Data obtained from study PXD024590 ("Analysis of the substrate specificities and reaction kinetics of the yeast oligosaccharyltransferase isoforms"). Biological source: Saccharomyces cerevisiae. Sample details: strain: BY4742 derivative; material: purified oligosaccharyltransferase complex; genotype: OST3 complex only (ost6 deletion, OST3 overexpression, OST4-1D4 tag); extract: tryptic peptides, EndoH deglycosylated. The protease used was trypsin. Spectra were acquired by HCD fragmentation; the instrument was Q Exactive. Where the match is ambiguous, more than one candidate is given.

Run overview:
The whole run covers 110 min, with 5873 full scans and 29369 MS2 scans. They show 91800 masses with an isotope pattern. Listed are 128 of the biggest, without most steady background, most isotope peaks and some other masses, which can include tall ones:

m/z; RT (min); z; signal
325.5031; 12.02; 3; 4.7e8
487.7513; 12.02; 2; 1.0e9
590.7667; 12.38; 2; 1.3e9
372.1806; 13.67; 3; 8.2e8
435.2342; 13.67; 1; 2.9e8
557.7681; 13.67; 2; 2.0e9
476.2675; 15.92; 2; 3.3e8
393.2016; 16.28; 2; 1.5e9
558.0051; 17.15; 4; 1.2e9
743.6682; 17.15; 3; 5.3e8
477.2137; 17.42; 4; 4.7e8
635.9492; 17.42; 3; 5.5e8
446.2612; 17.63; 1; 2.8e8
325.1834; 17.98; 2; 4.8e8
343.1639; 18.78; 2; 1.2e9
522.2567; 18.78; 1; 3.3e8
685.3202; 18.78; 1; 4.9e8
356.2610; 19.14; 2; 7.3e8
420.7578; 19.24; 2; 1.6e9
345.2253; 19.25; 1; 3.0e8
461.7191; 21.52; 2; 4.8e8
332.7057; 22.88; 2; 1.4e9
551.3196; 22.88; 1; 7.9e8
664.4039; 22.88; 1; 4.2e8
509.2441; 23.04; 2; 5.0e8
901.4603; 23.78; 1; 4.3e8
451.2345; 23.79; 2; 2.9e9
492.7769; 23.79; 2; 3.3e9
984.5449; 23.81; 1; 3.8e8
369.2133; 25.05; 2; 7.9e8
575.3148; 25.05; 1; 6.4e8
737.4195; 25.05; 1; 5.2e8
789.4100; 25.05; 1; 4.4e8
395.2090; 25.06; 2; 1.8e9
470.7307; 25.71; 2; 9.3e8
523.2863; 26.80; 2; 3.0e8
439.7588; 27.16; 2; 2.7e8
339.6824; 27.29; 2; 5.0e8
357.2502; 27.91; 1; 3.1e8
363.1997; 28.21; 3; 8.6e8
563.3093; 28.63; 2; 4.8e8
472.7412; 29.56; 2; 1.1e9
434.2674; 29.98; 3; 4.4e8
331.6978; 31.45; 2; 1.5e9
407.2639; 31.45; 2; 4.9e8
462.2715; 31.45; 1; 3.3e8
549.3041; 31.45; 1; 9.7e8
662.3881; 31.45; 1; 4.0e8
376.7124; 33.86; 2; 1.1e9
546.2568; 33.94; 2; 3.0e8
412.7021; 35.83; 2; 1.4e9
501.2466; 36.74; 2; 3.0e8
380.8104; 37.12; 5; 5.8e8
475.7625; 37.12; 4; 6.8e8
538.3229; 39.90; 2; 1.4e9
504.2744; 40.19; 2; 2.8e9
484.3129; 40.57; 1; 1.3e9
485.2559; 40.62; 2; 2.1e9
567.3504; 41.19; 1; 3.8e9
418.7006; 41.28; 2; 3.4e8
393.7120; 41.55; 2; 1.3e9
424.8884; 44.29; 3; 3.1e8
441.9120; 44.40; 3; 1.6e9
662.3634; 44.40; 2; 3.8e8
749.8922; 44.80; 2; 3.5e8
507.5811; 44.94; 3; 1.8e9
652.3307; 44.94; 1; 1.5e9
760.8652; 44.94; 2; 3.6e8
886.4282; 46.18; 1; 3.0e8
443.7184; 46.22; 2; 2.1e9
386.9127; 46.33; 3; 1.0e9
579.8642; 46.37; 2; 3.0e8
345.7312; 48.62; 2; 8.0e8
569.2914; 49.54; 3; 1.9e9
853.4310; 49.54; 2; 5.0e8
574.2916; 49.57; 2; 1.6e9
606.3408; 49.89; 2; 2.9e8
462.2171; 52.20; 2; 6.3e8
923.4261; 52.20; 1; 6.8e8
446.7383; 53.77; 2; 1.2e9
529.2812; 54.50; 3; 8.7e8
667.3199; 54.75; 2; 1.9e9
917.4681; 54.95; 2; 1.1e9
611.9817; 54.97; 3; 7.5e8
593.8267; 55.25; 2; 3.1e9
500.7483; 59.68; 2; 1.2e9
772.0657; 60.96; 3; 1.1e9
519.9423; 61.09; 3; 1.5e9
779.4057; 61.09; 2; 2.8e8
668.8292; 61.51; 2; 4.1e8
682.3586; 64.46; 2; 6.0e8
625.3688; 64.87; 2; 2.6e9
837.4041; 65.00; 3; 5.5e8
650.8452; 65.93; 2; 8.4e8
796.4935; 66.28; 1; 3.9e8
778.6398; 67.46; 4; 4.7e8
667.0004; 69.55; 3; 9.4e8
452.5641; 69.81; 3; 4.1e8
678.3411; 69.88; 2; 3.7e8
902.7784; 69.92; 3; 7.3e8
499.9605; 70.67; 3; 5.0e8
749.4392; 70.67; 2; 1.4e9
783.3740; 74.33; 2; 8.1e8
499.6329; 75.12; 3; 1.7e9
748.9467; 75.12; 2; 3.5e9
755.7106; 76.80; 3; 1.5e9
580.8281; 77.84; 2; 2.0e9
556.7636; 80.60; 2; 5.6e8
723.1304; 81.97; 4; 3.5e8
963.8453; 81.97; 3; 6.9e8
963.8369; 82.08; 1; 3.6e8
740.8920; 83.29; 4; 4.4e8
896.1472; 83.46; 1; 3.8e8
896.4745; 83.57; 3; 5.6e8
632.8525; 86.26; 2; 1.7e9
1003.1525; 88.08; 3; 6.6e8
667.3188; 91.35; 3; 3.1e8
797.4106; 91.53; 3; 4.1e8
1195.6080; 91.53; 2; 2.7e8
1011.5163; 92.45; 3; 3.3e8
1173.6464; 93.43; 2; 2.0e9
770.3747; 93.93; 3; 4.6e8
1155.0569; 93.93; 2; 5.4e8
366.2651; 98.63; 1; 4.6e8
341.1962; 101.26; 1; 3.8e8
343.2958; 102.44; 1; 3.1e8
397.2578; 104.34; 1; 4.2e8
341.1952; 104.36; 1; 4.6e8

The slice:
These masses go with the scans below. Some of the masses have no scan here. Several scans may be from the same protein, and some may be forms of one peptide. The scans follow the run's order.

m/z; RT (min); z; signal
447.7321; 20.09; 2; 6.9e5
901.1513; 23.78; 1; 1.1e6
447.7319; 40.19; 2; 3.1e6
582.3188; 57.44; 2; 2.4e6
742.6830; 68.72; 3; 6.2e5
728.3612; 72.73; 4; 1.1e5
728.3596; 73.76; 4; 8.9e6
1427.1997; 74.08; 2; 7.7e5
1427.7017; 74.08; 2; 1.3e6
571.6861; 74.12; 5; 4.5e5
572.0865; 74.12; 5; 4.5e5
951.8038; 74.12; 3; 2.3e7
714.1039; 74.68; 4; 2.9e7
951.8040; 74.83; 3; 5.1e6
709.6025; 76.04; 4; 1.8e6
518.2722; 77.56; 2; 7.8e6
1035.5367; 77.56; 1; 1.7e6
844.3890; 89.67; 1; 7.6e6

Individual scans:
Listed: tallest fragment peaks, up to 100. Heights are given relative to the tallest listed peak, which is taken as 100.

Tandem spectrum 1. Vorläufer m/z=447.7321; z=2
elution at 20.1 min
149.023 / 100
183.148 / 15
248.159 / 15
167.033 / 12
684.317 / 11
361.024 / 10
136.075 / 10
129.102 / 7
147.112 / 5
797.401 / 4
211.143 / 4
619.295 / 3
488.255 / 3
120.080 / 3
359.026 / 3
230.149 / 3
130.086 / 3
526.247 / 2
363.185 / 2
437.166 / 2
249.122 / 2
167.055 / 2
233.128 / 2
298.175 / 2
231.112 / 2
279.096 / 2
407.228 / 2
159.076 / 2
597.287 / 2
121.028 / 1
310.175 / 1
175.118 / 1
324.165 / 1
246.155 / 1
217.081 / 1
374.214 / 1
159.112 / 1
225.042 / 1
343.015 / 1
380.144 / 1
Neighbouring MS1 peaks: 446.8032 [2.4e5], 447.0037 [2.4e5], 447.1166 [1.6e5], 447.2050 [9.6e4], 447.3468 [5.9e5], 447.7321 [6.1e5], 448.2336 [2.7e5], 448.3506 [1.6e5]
Fragment assignments:
183.148: a_2
248.159: y_2
684.317: y_6
136.075: immonium Y
129.102: y_1-H2O
147.112: y_1
797.401: y_7
211.143: b_2
230.149: y_2-H2O
130.086: y_1-NH3
526.247: y_4
363.185: y_3
437.166: internal-SAYD
298.175: b_3
597.287: y_5
380.144: internal-YDT
Likeliest peptide: PLSAYDTK (0.99)
From: Dolichyl-diphosphooligosaccharide--protein glycosyltransferase subunit 1 (OST1, P41543)

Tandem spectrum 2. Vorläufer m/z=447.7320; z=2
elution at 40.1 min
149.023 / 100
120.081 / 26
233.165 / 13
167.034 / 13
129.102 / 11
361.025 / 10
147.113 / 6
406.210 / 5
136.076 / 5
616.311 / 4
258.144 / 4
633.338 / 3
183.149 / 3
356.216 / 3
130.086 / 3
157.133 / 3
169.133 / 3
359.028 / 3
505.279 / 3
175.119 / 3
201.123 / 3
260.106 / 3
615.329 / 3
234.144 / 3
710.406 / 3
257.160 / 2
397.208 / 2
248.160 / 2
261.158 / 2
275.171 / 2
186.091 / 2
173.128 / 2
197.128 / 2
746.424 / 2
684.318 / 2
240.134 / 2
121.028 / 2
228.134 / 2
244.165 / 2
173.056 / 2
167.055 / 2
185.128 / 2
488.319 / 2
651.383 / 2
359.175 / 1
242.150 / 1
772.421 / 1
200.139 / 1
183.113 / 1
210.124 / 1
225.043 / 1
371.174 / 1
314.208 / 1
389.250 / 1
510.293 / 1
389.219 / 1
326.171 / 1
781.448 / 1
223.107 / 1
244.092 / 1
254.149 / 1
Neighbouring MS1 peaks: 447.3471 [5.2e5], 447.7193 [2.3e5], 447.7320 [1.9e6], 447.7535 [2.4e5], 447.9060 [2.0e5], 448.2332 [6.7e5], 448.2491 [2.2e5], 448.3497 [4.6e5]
Fragment assignments:
129.102: y_1-H2O
147.113: y_1
136.076: immonium Y
183.149: a_2
130.086: y_1-NH3
248.160: y_2
684.318: y_6
Likeliest peptide: PLSAYDTK (0.45)
From: Dolichyl-diphosphooligosaccharide--protein glycosyltransferase subunit 1 (OST1, P41543), if the peptide is right

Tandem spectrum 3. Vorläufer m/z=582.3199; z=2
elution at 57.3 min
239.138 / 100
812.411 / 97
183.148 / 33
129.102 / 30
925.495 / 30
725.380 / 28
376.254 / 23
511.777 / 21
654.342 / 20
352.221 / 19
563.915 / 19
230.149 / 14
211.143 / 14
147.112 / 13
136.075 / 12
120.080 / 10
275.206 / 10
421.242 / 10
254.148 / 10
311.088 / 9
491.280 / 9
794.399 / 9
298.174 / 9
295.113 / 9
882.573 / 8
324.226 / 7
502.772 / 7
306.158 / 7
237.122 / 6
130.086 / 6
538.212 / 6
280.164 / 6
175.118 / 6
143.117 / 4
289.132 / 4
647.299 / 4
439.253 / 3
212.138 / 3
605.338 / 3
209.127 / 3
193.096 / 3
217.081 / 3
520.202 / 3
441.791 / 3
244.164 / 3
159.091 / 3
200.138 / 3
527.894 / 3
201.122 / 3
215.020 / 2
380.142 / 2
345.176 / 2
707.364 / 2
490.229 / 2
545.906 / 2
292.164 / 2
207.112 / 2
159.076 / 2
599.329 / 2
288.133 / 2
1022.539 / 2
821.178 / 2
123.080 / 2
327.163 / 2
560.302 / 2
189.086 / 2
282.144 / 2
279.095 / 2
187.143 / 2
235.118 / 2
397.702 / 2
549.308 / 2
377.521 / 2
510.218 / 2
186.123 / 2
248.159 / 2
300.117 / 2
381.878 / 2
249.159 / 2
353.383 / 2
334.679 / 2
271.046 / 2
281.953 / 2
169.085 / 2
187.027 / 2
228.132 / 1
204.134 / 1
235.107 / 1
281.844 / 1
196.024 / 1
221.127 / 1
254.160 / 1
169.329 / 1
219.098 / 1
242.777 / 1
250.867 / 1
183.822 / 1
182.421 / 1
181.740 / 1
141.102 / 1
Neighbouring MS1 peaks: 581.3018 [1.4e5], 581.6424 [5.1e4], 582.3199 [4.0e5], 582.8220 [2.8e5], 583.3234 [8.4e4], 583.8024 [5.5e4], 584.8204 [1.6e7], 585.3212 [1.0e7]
Fragment assignments:
239.138: b_2
812.411: y_7
129.102: y_1-H2O
925.495: y_8
725.380: y_6
376.254: y_3
511.777: y_9²⁺
654.342: y_5
352.221: b_3
230.149: internal-TK
211.143: a_2
147.112: y_1
136.075: immonium Y
275.206: y_2
421.242: b_4-H2O
491.280: y_4
794.399: y_7-H2O
298.174: internal-PLS
324.226: a_3
502.772: y_9-H2O²⁺
130.086: y_1-NH3
280.164: internal-PLS-H2O
647.299: internal-PLSAYD
439.253: b_4
212.138: internal-TK-H2O
217.081: internal-DT
201.122: internal-LS
380.142: internal-YDT
345.176: internal-DTK
707.364: y_6-H2O
207.112: internal-AY-CO
159.076: internal-SA
1022.539: y_9
327.163: internal-DTK-H2O
189.086: internal-DT-CO
279.095: internal-YD
397.702: y_7-H2O²⁺
235.107: internal-AY
221.127: b_2-H2O
Likeliest peptide: (+27.99)-LPLSAYDTKK (0.90)
From: Dolichyl-diphosphooligosaccharide--protein glycosyltransferase subunit 1 (OST1, P41543)

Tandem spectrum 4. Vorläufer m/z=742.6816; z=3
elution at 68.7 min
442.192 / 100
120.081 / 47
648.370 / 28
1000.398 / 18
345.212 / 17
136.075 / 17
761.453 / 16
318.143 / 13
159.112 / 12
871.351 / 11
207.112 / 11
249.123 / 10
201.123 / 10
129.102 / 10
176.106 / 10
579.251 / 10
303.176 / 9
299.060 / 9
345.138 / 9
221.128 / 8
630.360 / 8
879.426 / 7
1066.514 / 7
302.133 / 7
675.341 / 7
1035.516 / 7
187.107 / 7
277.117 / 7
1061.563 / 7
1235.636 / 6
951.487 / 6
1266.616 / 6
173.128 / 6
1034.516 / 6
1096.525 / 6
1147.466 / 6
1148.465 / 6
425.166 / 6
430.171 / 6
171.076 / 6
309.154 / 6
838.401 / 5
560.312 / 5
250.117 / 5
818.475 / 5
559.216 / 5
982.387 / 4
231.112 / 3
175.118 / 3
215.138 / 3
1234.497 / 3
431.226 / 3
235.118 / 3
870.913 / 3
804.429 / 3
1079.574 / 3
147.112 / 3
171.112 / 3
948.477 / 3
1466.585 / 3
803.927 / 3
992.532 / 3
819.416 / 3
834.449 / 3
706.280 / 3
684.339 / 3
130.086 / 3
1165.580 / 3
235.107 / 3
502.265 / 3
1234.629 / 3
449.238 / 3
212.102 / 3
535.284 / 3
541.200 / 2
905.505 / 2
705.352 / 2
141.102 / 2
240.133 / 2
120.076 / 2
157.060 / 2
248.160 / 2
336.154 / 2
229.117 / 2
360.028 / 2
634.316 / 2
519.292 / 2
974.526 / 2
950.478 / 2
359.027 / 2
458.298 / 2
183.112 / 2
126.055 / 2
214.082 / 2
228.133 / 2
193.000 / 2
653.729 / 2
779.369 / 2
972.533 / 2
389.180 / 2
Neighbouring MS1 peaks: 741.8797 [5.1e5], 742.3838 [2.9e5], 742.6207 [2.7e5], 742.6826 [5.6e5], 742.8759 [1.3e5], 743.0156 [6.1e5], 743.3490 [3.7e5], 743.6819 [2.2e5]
Fragment assignments:
442.192: y_4
120.081: immonium F
648.370: b_6
1000.398: y_8
136.075: immonium Y
761.453: b_7
318.143: internal-SFT-H2O
871.351: y_7
207.112: internal-SF-CO
249.123: internal-FT
579.251: y_5
345.138: y_3
221.128: internal-FT-CO
630.360: b_6-H2O
277.117: internal-FE
1061.563: b_11-H2O
1147.466: y_9
1148.465: y_9 13C
425.166: y_4-NH3
430.171: internal-EYH
309.154: internal-PPN
818.475: b_8
559.216: internal-EEYH
982.387: y_8-H2O
231.112: internal-FT-H2O
215.138: internal-TL
1234.497: y_10
235.118: internal-HP
1079.574: b_11
171.112: internal-IG
992.532: b_10
235.107: internal-SF
449.238: internal-SFTL
212.102: internal-PN
535.284: b_5
905.505: b_9
336.154: internal-SFT
974.526: b_10-H2O
183.112: b_2-NH3
Likeliest peptide: KASFTLIGSSSFEEYHPPND (0.99)
From: Dolichyl-diphosphooligosaccharide--protein glycosyltransferase subunit 1 (OST1, P41543)

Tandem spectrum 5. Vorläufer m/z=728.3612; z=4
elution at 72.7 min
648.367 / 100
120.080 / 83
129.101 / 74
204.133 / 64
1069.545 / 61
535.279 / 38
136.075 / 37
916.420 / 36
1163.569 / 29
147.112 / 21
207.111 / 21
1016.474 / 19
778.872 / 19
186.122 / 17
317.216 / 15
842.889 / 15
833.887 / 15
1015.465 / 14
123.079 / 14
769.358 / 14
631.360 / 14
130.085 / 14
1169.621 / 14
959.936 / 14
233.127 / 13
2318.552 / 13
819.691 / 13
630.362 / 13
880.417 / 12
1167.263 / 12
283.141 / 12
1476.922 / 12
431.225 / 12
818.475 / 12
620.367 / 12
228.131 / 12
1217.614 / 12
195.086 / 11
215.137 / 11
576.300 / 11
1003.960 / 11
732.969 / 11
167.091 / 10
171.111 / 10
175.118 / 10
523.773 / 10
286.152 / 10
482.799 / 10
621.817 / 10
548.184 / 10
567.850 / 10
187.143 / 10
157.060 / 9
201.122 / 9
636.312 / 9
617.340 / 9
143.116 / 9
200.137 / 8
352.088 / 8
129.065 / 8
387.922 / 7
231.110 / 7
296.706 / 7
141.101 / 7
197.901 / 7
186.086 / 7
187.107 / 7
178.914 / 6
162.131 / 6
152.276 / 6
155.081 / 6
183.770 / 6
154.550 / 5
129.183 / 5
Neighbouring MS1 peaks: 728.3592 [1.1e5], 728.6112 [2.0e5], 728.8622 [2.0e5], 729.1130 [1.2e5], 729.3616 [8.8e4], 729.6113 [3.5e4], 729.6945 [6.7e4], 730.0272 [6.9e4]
Fragment assignments:
648.367: b_6
120.080: immonium F
129.101: y_1-H2O
204.133: y_2
1069.545: y_10
535.279: b_5
136.075: immonium Y
916.420: y_15²⁺
147.112: y_1
186.122: y_2-H2O
317.216: y_3
842.889: y_14²⁺
833.887: y_14-H2O²⁺
769.358: y_13-H2O²⁺
130.085: y_1-NH3
959.936: y_16²⁺
630.362: b_6-H2O
818.475: b_8
215.137: internal-TL
171.111: internal-IG
187.143: internal-TL-CO
201.122: internal-SL
143.116: internal-IG-CO
200.137: b_2
187.107: y_2-NH3
Likeliest peptide: KASFTLIGSSSFEEYH(+57.02)PPNDESLLGK (0.25); alternatively KASFTLIGSSSFEE(+57.02)YHPPNDESLLGK (0.05); alternatively KASFTLIGSSSFE(+57.02)EYHPPNDESLLGK (0.05)
From: Dolichyl-diphosphooligosaccharide--protein glycosyltransferase subunit 1 (OST1, P41543), if the peptide is right

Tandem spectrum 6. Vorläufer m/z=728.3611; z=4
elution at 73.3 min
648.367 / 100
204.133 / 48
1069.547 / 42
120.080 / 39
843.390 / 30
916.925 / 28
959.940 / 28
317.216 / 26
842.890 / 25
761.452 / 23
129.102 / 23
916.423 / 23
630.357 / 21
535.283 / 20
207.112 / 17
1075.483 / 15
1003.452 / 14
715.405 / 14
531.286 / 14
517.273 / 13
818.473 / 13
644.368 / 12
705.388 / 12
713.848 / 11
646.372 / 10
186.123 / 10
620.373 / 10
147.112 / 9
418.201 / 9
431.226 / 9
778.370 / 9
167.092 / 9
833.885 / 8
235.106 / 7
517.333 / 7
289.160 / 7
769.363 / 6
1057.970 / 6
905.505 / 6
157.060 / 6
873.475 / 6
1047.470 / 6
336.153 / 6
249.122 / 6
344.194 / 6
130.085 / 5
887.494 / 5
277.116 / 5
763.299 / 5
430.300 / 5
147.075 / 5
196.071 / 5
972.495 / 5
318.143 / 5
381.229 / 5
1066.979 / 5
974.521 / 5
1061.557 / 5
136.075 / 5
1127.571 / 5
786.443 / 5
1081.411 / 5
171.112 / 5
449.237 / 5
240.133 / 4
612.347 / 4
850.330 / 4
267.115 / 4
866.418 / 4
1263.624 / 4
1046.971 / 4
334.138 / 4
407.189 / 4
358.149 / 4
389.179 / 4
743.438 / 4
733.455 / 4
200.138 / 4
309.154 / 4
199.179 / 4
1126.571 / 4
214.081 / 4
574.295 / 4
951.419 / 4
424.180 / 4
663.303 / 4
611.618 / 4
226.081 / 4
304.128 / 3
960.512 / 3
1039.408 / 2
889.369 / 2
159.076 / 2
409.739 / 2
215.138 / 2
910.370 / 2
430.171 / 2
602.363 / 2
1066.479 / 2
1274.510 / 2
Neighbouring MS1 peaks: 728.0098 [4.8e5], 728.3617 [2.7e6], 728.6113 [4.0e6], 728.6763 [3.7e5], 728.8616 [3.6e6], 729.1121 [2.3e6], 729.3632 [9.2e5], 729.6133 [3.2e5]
Relative to scan 4, the neutral mass is about 684.39 Da heavier. The peaks in common include scan 4's b_5, b_6, b_7, b_8 and b_9. Moved by the same mass: that scan's y_5 to 1263.624 (y_11 here).
Fragment assignments:
648.367: b_6
204.133: y_2
1069.547: y_10
120.080: immonium F
843.390: y_14²⁺ 13C
916.925: y_15²⁺ 13C
959.940: y_16²⁺
317.216: y_3
842.890: y_14²⁺
761.452: b_7
129.102: y_1-H2O
916.423: y_15²⁺
630.357: b_6-H2O
535.283: b_5
207.112: internal-SF-CO
1075.483: y_19²⁺
1003.452: y_17²⁺
531.286: b_11-H2O²⁺
517.273: b_5-H2O
818.473: b_8
713.848: y_12²⁺
646.372: y_6
186.123: y_2-H2O
620.373: a_6
147.112: y_1
778.370: y_13²⁺
833.885: y_14-H2O²⁺
235.106: internal-SF
517.333: y_5
769.363: y_13-H2O²⁺
905.505: b_9
1047.470: y_18²⁺ 13C
336.153: internal-SFT
249.122: internal-FT
130.085: y_1-NH3
887.494: b_9-H2O
277.116: internal-FE
430.300: y_4
972.495: y_9
318.143: internal-SFT-H2O
381.229: b_7²⁺
1066.979: y_19-H2O²⁺ 13C
974.521: b_10-H2O
1061.557: b_11-H2O
136.075: immonium Y
171.112: internal-IG
449.237: internal-SFTL
1263.624: y_11
1046.971: y_18²⁺
407.189: internal-ASFT
358.149: internal-YH(+57.02)
743.438: b_7-H2O
733.455: a_7
200.138: b_2
309.154: internal-PPN
951.419: y_16-NH3²⁺
424.180: internal-PPND
159.076: internal-AS
409.739: b_8²⁺
215.138: internal-TL
1066.479: y_19-H2O²⁺
Likeliest peptide: KASFTLIGSSSFEEYH(+57.02)PPNDESLLGK (0.75)
From: Dolichyl-diphosphooligosaccharide--protein glycosyltransferase subunit 1 (OST1, P41543), if the peptide is right

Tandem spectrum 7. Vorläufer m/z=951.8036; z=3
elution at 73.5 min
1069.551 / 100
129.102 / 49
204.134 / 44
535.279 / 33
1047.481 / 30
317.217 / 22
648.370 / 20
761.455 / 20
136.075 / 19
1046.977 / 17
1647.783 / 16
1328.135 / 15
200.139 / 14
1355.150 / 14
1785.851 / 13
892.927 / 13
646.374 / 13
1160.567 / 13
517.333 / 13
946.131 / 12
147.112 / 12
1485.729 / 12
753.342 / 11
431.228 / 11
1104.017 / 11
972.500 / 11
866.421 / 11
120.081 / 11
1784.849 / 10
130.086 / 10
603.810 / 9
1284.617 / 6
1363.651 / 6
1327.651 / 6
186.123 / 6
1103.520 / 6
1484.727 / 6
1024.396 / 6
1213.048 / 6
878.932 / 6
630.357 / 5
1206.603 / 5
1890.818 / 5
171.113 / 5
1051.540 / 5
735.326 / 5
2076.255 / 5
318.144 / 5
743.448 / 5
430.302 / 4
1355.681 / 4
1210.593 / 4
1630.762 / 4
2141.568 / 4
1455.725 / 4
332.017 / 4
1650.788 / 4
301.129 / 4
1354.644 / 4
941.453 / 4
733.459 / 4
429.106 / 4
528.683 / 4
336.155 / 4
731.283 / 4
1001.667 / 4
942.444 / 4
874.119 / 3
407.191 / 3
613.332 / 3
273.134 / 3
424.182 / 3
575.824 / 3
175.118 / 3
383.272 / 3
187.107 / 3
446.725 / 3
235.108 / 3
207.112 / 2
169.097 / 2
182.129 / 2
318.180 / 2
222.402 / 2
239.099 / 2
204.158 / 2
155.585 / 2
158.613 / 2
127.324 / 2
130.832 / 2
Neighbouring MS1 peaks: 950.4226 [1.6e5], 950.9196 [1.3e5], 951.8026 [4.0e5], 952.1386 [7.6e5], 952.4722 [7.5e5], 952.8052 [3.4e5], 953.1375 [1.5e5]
Relative to scan 4, the neutral mass is about 627.37 Da heavier. The peaks in common include scan 4's b_6 and b_7. Moved by the same mass: that scan's y_3 to 972.500 (y_9 here), y_4 to 1069.551 (y_10 here), y_5 to 1206.603 (y_11 here).
Fragment assignments:
1069.551: y_10
129.102: y_1-H2O
204.134: y_2
1047.481: y_19²⁺ 13C
317.217: y_3
648.370: b_6
761.455: b_7
136.075: immonium Y
1046.977: y_19²⁺
1647.783: b_15
200.139: b_2
1785.851: b_16 13C
892.927: b_16²⁺
646.374: y_6
517.333: y_5
946.131: precursor-NH3³⁺
147.112: y_1
1104.017: y_20²⁺ 13C
972.500: y_9
120.081: immonium F
1784.849: b_16
130.086: y_1-NH3
603.810: y_11²⁺
186.123: y_2-H2O
1103.520: y_20²⁺
1484.727: b_14
630.357: b_6-H2O
1206.603: y_11
171.113: internal-IG
1051.540: y_10-H2O
318.144: internal-SFT-H2O
743.448: b_7-H2O
430.302: y_4
1355.681: b_13
1210.593: y_22²⁺
1630.762: b_15-NH3
301.129: internal-YH
1354.644: y_25-NH3²⁺
941.453: b_17²⁺
733.459: a_7
336.155: internal-SFT
407.191: internal-ASFT
273.134: internal-YH-CO
424.182: internal-PPND
187.107: y_2-NH3
235.108: internal-SF
207.112: internal-SF-CO
182.129: b_2-H2O
Likeliest peptide: KASFTLIGSSSFEEYHPPNDESLLGK (0.99)
From: Dolichyl-diphosphooligosaccharide--protein glycosyltransferase subunit 1 (OST1, P41543)

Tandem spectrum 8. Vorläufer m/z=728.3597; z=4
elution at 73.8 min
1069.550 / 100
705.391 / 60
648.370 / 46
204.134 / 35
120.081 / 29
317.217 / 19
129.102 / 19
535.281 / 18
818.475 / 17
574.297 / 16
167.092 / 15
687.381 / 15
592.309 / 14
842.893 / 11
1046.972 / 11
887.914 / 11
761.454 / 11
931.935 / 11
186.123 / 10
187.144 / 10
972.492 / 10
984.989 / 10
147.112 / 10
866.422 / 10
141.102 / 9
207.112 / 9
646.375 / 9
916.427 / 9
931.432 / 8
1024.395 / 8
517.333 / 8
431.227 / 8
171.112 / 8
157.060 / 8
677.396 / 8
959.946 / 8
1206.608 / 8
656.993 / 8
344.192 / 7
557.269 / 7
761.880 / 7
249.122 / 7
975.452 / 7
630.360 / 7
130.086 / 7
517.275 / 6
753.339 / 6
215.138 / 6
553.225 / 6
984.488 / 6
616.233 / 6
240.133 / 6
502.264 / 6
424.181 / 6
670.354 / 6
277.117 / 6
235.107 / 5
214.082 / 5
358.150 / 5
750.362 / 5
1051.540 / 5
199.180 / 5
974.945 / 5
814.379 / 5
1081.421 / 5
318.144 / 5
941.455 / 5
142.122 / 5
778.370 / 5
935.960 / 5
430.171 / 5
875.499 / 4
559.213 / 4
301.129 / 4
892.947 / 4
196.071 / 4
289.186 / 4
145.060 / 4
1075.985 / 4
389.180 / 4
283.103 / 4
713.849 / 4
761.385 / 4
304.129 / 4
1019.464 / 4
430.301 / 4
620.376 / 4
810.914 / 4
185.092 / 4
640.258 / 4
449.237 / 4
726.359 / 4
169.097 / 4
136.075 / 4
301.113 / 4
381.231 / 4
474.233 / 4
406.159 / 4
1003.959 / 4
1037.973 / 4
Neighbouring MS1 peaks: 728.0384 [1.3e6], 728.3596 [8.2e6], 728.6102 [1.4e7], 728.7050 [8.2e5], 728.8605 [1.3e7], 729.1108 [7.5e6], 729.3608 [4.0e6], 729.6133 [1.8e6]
Fragment assignments:
1069.550: y_10
705.391: b_6
204.134: y_2
120.081: b_2-H2O²⁺
317.217: y_3
129.102: y_1-H2O
535.281: y_10²⁺
818.475: b_7
574.297: b_5-H2O
687.381: b_6-H2O
592.309: b_5
1046.972: y_19²⁺
887.914: y_15²⁺
931.935: y_16²⁺ 13C
186.123: y_2-H2O
187.144: internal-TL-CO
972.492: y_9
147.112: y_1
207.112: internal-SF-CO
646.375: y_6
931.432: y_16²⁺
517.333: y_5
171.112: internal-IG
677.396: a_6
1206.608: y_11
344.192: b_3
249.122: internal-FT
975.452: y_17²⁺ 13C
130.086: y_1-NH3
215.138: internal-TL
553.225: internal-PPNDE
240.133: b_2-NH3
424.181: internal-PPND
277.117: internal-FE
235.107: internal-SF
1051.540: y_10-H2O
974.945: y_17²⁺
814.379: y_14²⁺
430.171: internal-EYH
875.499: b_8
559.213: internal-EEYH
301.129: internal-YH
145.060: internal-GS
430.301: y_4
640.258: internal-PPNDES
449.237: internal-SFTL
136.075: immonium Y
474.233: b_4-NH3
406.159: internal-FEE
1037.973: y_19-H2O²⁺
Likeliest peptide: K(+57.02)ASFTLIGSSSFEEYHPPNDESLLGK (0.35); alternatively (+57.02)-KASFTLIGSSSFEEYHPPNDESLLGK (0.35)
From: Dolichyl-diphosphooligosaccharide--protein glycosyltransferase subunit 1 (OST1, P41543), if the peptide is right

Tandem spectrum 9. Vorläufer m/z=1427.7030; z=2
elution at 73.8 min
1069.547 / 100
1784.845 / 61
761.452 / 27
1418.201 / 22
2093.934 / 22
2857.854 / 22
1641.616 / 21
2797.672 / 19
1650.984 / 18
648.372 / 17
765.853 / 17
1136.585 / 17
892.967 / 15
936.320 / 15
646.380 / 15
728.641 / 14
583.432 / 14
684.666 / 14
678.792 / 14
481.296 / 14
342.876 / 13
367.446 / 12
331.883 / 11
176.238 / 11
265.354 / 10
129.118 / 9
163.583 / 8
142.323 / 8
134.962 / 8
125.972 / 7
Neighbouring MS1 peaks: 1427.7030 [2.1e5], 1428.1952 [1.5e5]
Fragment assignments:
1069.547: y_10
1784.845: b_16
761.452: b_7
1418.201: precursor-H2O²⁺
648.372: b_6
646.380: y_6
Likeliest peptide: KASFTLIGSSSFEEYHPPNDESLLGK at M+1 (0.60)
From: Dolichyl-diphosphooligosaccharide--protein glycosyltransferase subunit 1 (OST1, P41543), if the peptide is right

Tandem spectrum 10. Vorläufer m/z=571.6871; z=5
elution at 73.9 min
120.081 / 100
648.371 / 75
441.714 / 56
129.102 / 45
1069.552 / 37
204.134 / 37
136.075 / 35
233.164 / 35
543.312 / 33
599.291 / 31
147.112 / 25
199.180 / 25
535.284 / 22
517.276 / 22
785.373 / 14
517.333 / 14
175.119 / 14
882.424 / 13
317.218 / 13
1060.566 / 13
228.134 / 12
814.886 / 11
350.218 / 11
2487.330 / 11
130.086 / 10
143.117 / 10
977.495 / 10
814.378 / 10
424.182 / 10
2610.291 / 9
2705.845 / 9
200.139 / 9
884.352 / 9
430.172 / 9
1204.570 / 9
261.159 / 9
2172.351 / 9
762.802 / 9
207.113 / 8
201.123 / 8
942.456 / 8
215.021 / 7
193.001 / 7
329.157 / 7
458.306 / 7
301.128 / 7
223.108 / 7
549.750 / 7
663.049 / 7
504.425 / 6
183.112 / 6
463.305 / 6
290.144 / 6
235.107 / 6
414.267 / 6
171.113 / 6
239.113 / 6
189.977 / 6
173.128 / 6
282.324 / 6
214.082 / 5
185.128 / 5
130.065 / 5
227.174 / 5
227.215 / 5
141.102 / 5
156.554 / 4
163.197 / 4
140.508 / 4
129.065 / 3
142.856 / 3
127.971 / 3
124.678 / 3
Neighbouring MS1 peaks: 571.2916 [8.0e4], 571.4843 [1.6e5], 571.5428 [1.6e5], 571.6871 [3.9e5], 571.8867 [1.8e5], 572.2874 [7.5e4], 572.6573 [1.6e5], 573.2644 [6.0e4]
Fragment assignments:
120.081: immonium F
648.371: b_6
129.102: y_1-H2O
1069.552: y_10
204.134: y_2
136.075: immonium Y
147.112: y_1
199.180: internal-LI-CO
535.284: b_5
517.276: b_5-H2O
517.333: y_5
317.218: y_3
814.886: y_14²⁺ 13C
130.086: y_1-NH3
143.117: internal-IG-CO
814.378: y_14²⁺
424.182: internal-PPND
200.139: b_2
430.172: internal-EYH
207.113: internal-SF-CO
201.123: internal-SL
301.128: internal-YH
183.112: b_2-NH3
235.107: internal-SF
171.113: internal-IG
173.128: internal-SL-CO
227.174: internal-LI
Likeliest peptide: KASFTLIGSSSFEEYHPPNDESLLGK at M+1 (0.90)
From: Dolichyl-diphosphooligosaccharide--protein glycosyltransferase subunit 1 (OST1, P41543)

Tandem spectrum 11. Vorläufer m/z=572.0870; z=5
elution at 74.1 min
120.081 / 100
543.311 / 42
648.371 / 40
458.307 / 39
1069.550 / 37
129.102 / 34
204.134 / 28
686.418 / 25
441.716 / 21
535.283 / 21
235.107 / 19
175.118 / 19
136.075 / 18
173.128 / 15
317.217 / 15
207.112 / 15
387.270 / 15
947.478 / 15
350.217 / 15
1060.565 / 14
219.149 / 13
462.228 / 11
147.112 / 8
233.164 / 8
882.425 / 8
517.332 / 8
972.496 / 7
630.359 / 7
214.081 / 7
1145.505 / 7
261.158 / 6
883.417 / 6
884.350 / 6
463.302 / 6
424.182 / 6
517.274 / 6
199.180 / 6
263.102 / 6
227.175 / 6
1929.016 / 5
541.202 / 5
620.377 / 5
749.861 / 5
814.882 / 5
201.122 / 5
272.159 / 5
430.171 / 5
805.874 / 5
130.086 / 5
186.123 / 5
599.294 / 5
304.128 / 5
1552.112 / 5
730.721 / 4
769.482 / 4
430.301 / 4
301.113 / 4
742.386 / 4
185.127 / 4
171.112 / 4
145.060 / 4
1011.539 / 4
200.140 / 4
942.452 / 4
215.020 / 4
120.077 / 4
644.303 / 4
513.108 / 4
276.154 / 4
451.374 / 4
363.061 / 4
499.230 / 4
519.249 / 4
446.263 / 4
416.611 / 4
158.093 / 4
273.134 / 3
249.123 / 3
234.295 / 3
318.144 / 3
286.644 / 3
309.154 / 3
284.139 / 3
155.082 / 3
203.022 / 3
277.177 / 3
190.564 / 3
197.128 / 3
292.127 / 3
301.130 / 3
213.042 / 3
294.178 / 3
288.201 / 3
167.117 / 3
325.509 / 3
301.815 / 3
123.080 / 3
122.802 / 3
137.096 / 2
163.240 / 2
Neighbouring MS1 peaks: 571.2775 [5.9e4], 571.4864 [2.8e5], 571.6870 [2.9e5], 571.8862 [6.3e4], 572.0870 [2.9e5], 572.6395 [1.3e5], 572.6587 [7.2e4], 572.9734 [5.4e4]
Fragment assignments:
120.081: immonium F
648.371: b_6
1069.550: y_10
129.102: y_1-H2O
204.134: y_2
535.283: b_5
136.075: immonium Y
317.217: y_3
147.112: y_1
517.332: y_5
972.496: y_9
630.359: b_6-H2O
424.182: internal-PPND
517.274: b_5-H2O
620.377: a_6
749.861: y_13²⁺
430.171: internal-EYH
805.874: y_14-NH3²⁺
130.086: y_1-NH3
186.123: y_2-H2O
430.301: y_4
200.140: b_2
309.154: internal-PPN
Likeliest peptide: KASFTLIGSSSFEEYHPPNDESLLGK at M+3 (0.90)
From: Dolichyl-diphosphooligosaccharide--protein glycosyltransferase subunit 1 (OST1, P41543)

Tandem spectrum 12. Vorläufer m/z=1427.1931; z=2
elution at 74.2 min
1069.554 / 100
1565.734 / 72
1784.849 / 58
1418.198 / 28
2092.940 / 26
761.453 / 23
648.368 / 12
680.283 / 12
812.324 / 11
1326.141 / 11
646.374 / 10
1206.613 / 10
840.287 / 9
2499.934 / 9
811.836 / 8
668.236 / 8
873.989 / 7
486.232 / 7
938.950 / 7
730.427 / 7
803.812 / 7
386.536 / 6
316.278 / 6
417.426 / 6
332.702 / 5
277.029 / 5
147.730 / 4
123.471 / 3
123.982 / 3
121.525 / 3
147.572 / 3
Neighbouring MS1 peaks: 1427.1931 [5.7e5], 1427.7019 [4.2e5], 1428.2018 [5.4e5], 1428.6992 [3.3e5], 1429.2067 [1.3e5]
Same neutral mass as scan 7, in a different charge state. Recurring here: that scan's b_6, b_7, b_16, y_6, y_10 and y_11.
Fragment assignments:
1069.554: y_10
1784.849: b_16
1418.198: precursor-H2O²⁺
2092.940: y_19
761.453: b_7
648.368: b_6
646.374: y_6
1206.613: y_11
Likeliest peptide: KASFTLIGSSSFEEYHPPNDESLLGK (0.60)
From: Dolichyl-diphosphooligosaccharide--protein glycosyltransferase subunit 1 (OST1, P41543), if the peptide is right

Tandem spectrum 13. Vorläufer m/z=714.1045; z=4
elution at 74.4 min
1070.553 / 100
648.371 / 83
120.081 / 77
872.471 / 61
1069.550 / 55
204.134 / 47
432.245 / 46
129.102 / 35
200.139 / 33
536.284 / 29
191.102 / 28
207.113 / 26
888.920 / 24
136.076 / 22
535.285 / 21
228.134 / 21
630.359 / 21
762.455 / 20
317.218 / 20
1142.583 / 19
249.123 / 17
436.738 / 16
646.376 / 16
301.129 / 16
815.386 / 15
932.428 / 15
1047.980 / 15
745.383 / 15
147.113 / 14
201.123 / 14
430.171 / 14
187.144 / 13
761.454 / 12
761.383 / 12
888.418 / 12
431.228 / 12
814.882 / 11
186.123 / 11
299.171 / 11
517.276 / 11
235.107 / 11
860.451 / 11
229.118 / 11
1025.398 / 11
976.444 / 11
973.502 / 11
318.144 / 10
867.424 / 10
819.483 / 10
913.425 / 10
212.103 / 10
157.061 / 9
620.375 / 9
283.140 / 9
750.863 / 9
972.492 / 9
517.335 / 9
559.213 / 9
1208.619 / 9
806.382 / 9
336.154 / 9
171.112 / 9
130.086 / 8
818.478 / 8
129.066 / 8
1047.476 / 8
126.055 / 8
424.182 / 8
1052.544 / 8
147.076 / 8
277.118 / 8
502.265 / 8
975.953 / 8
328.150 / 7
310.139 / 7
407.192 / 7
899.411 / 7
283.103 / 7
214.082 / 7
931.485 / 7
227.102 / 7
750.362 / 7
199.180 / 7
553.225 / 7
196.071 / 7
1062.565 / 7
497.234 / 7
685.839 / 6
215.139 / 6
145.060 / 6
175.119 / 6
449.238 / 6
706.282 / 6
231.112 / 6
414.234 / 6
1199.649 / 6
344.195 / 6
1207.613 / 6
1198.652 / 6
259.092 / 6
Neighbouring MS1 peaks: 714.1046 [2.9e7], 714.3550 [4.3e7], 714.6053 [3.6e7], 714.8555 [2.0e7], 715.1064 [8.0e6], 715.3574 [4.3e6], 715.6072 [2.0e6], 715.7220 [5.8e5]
The same neutral mass as scan 7, in a different charge state. Recurring here: that scan's b_7, y_1, y_2, y_3, y_5, y_6, y_9 and y_10.
Fragment assignments:
648.371: b_6
120.081: immonium F
1069.550: y_10
204.134: y_2
129.102: y_1-H2O
200.139: b_2
136.076: immonium Y
535.285: b_5
630.359: b_6-H2O
317.218: y_3
646.376: y_6
815.386: b_15-H2O²⁺
147.113: y_1
430.171: internal-EYH
761.454: b_7
186.123: y_2-H2O
517.276: b_5-H2O
973.502: y_9 13C
318.144: internal-SFT-H2O
620.375: a_6
972.492: y_9
517.335: y_5
559.213: internal-EEYH
1208.619: b_12-H2O
336.154: internal-SFT
130.086: y_1-NH3
818.478: b_8
424.182: internal-PPND
407.192: internal-ASFT
553.225: internal-PPNDE
449.238: internal-SFTL
Likeliest peptide: KASFTLIGSSSFEEYHPPNDESLLGK (0.90)
From: Dolichyl-diphosphooligosaccharide--protein glycosyltransferase subunit 1 (OST1, P41543)

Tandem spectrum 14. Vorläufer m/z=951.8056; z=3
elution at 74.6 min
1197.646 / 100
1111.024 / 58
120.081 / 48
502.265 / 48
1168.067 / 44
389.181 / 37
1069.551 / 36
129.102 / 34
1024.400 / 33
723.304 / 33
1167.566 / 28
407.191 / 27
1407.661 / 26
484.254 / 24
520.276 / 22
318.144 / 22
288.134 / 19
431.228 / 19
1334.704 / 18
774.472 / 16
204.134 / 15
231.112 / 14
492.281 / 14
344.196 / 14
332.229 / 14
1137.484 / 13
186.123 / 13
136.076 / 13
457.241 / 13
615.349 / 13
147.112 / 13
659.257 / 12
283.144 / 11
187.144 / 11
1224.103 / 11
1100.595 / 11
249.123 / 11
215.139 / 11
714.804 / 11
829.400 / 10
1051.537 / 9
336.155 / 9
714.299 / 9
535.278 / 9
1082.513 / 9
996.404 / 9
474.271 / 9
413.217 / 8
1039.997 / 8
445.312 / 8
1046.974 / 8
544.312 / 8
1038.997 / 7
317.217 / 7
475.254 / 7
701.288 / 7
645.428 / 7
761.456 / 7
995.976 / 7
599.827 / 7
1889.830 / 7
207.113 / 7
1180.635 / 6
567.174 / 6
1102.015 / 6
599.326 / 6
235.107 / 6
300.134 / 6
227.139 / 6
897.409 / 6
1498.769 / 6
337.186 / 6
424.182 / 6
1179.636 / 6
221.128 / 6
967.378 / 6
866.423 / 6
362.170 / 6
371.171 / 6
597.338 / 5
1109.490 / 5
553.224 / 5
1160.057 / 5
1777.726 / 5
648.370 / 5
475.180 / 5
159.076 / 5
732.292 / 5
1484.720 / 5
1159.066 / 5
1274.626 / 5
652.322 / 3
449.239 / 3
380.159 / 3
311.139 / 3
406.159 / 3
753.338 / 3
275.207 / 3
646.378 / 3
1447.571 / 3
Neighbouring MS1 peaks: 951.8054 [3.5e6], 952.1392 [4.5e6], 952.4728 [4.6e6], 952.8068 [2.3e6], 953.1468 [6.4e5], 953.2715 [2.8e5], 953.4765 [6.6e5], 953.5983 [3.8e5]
Same neutral mass and time as scan 13, whose b_5, b_6, b_7, y_2, y_3, y_6 and y_10 are here too. So it is probably the same peptide, although on its own this scan gives no match.
Fragment assignments: no assignments
Likeliest peptide: none found

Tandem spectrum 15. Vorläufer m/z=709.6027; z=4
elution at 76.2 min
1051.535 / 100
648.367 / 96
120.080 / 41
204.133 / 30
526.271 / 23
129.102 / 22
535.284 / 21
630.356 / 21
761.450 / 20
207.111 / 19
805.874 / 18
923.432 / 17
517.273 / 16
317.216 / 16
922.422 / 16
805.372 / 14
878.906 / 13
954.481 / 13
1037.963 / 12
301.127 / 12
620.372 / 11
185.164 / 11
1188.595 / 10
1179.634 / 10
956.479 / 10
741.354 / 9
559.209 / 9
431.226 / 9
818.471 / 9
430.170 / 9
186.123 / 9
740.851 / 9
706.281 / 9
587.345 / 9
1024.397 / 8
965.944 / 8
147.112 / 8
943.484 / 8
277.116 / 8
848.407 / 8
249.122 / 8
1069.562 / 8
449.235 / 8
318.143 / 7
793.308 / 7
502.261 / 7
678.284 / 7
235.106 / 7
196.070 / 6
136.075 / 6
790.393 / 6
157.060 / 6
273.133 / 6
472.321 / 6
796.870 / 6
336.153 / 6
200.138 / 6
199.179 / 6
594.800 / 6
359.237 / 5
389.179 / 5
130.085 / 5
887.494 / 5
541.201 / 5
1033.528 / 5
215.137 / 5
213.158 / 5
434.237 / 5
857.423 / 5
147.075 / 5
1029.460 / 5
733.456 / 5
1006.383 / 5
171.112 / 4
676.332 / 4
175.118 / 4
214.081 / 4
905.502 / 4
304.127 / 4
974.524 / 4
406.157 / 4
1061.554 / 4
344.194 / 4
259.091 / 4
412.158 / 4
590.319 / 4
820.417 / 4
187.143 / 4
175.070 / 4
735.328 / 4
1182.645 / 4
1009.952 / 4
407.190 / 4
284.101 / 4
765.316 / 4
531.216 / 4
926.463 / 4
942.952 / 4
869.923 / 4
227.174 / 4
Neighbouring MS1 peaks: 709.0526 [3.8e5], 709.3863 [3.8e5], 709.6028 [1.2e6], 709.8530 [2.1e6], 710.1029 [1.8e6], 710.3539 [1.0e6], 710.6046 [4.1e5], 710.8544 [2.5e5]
Compared with scan 13, this peptide measures about 18.01 Da lighter. Recurring here: scan 13's b_2, b_5, b_6, b_7, b_8, y_1, y_2 and y_3. Moved by the same mass: scan 13's y_9 to 954.481, y_10 to 1051.535.
Fragment assignments:
1051.535: y_10
648.367: b_6
120.080: immonium F
204.133: y_2
526.271: y_10²⁺
129.102: y_1-H2O
535.284: b_5
630.356: b_6-H2O
761.450: b_7
207.111: internal-SF-CO
805.874: y_14²⁺ 13C
517.273: b_5-H2O
317.216: y_3
922.422: y_16²⁺
805.372: y_14²⁺
878.906: y_15²⁺
954.481: y_9
1037.963: y_19²⁺
301.127: internal-YH
620.372: a_6
1188.595: y_11
741.354: y_13²⁺ 13C
559.209: internal-EEYH
818.471: b_8
430.170: internal-EYH
186.123: y_2-H2O
740.851: y_13²⁺
965.944: y_17²⁺
147.112: y_1
277.116: internal-FE
249.122: internal-FT
449.235: internal-SFTL
318.143: internal-SFT-H2O
235.106: internal-SF
136.075: immonium Y
157.060: internal-SS-H2O
273.133: internal-YH-CO
336.153: internal-SFT
200.138: b_2
199.179: internal-LI-CO
594.800: y_11²⁺
130.085: y_1-NH3
887.494: b_9-H2O
1033.528: y_10-H2O
215.137: internal-TL
434.237: b_4
857.423: y_8
147.075: internal-SS-CO
1029.460: y_19-NH3²⁺
733.456: a_7
171.112: internal-IG
676.332: y_12²⁺
905.502: b_9
974.524: b_10-H2O
406.157: internal-FEE
1061.554: b_11-H2O
259.091: internal-EE
412.158: internal-EYH-H2O
187.143: internal-TL-CO
175.070: internal-SS
407.190: internal-ASFT
227.174: internal-LI
Likeliest peptide: KASFTLIGSSSFEEYHPPND(-18.01)ESLLGK (0.65); alternatively KASFTLIGSSSFEEYHPPNDE(-18.01)SLLGK (0.15); alternatively KASFTLIGSSSFEEYHPPNDES(-18.01)LLGK (0.10)
From: Dolichyl-diphosphooligosaccharide--protein glycosyltransferase subunit 1 (OST1, P41543)

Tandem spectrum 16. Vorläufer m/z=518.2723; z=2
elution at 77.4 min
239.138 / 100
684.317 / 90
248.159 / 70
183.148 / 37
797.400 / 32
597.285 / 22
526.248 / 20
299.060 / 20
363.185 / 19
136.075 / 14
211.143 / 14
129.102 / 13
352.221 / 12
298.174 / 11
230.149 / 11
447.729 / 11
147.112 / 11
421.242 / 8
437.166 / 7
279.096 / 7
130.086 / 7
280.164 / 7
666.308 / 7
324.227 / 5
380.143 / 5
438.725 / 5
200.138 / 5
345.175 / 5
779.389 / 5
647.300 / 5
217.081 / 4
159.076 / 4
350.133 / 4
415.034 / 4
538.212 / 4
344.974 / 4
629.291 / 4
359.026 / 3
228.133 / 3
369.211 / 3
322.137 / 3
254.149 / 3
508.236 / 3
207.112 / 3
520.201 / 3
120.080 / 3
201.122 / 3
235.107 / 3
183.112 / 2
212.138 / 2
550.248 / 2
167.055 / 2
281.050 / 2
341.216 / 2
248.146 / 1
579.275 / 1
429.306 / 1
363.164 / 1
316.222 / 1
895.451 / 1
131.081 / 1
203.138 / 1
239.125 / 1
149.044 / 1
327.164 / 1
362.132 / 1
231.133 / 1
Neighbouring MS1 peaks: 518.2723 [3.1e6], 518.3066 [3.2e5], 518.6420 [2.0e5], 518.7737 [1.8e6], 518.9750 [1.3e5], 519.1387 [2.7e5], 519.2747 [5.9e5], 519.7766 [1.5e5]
Relative to scan 3, this peptide measures about 128.10 Da lighter. The peaks in common include that scan's b_2, b_3 and y_1. Moved by the same mass: that scan's y_3 to 248.159 (y_2 here), y_4 to 363.185 (y_3 here), y_5 to 526.248 (y_4 here), y_6 to 597.285 (y_5 here), y_7 to 684.317 (y_6 here).
Fragment assignments:
239.138: b_2
684.317: y_6
248.159: y_2
797.400: y_7
597.285: y_5
526.248: y_4
363.185: y_3
136.075: immonium Y
211.143: a_2
129.102: y_1-H2O
352.221: b_3
298.174: internal-PLS
230.149: y_2-H2O
447.729: y_8²⁺
147.112: y_1
421.242: b_4-H2O
437.166: internal-SAYD
279.096: internal-YD
130.086: y_1-NH3
280.164: internal-PLS-H2O
666.308: y_6-H2O
324.227: a_3
380.143: internal-YDT
438.725: y_8-H2O²⁺
345.175: y_3-H2O
779.389: y_7-H2O
647.300: internal-PLSAYD
217.081: internal-DT
159.076: internal-SA
350.133: internal-AYD
369.211: internal-PLSA
322.137: internal-SAY
508.236: y_4-H2O
207.112: internal-AY-CO
201.122: internal-LS
235.107: internal-AY
183.112: internal-LS-H2O
579.275: y_5-H2O
131.081: internal-SA-CO
362.132: internal-YDT-H2O
231.133: y_2-NH3
Likeliest peptide: (+27.99)-LPLSAYDTK (0.90)
From: Dolichyl-diphosphooligosaccharide--protein glycosyltransferase subunit 1 (OST1, P41543)

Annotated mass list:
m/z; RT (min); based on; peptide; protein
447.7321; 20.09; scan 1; PLSAYDTK; OST1
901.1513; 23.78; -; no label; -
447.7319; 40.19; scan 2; PLSAYDTK (only a guess); OST1, if the peptide is right
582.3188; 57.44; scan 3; (+27.99)-LPLSAYDTKK; OST1
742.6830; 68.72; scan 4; KASFTLIGSSSFEEYHPPND; OST1
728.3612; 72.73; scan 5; KASFTLIGSSSFEEYH(+57.02)PPNDESLLGK (only a guess); OST1, if the peptide is right
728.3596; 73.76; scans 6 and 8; KASFTLIGSSSFEEYH(+57.02)PPNDESLLGK (uncertain); OST1, if the peptide is right
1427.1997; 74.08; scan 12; KASFTLIGSSSFEEYHPPNDESLLGK (uncertain); OST1, if the peptide is right
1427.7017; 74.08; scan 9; KASFTLIGSSSFEEYHPPNDESLLGK at M+1 (uncertain); OST1, if the peptide is right
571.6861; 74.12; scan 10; KASFTLIGSSSFEEYHPPNDESLLGK at M+1; OST1
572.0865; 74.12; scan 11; KASFTLIGSSSFEEYHPPNDESLLGK at M+3; OST1
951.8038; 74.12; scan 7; KASFTLIGSSSFEEYHPPNDESLLGK; OST1
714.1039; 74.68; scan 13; KASFTLIGSSSFEEYHPPNDESLLGK; OST1
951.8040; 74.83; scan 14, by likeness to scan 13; KASFTLIGSSSFEEYHPPNDESLLGK; OST1
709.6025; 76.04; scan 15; KASFTLIGSSSFEEYHPPND(-18.01)ESLLGK (site uncertain); OST1
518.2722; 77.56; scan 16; (+27.99)-LPLSAYDTK; OST1
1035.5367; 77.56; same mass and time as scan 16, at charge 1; (+27.99)-LPLSAYDTK; OST1
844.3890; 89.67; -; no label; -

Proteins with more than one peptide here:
- Scans 1, 3, 4, 7, 10, 11, 13, 15 and 16: 5 peptides of Dolichyl-diphosphooligosaccharide--protein glycosyltransferase subunit 1 (OST1, P41543). These scans cover residues 163-197 of its 476 residues. Scans 2, 5, 6, 8, 9 and 12 may belong here too.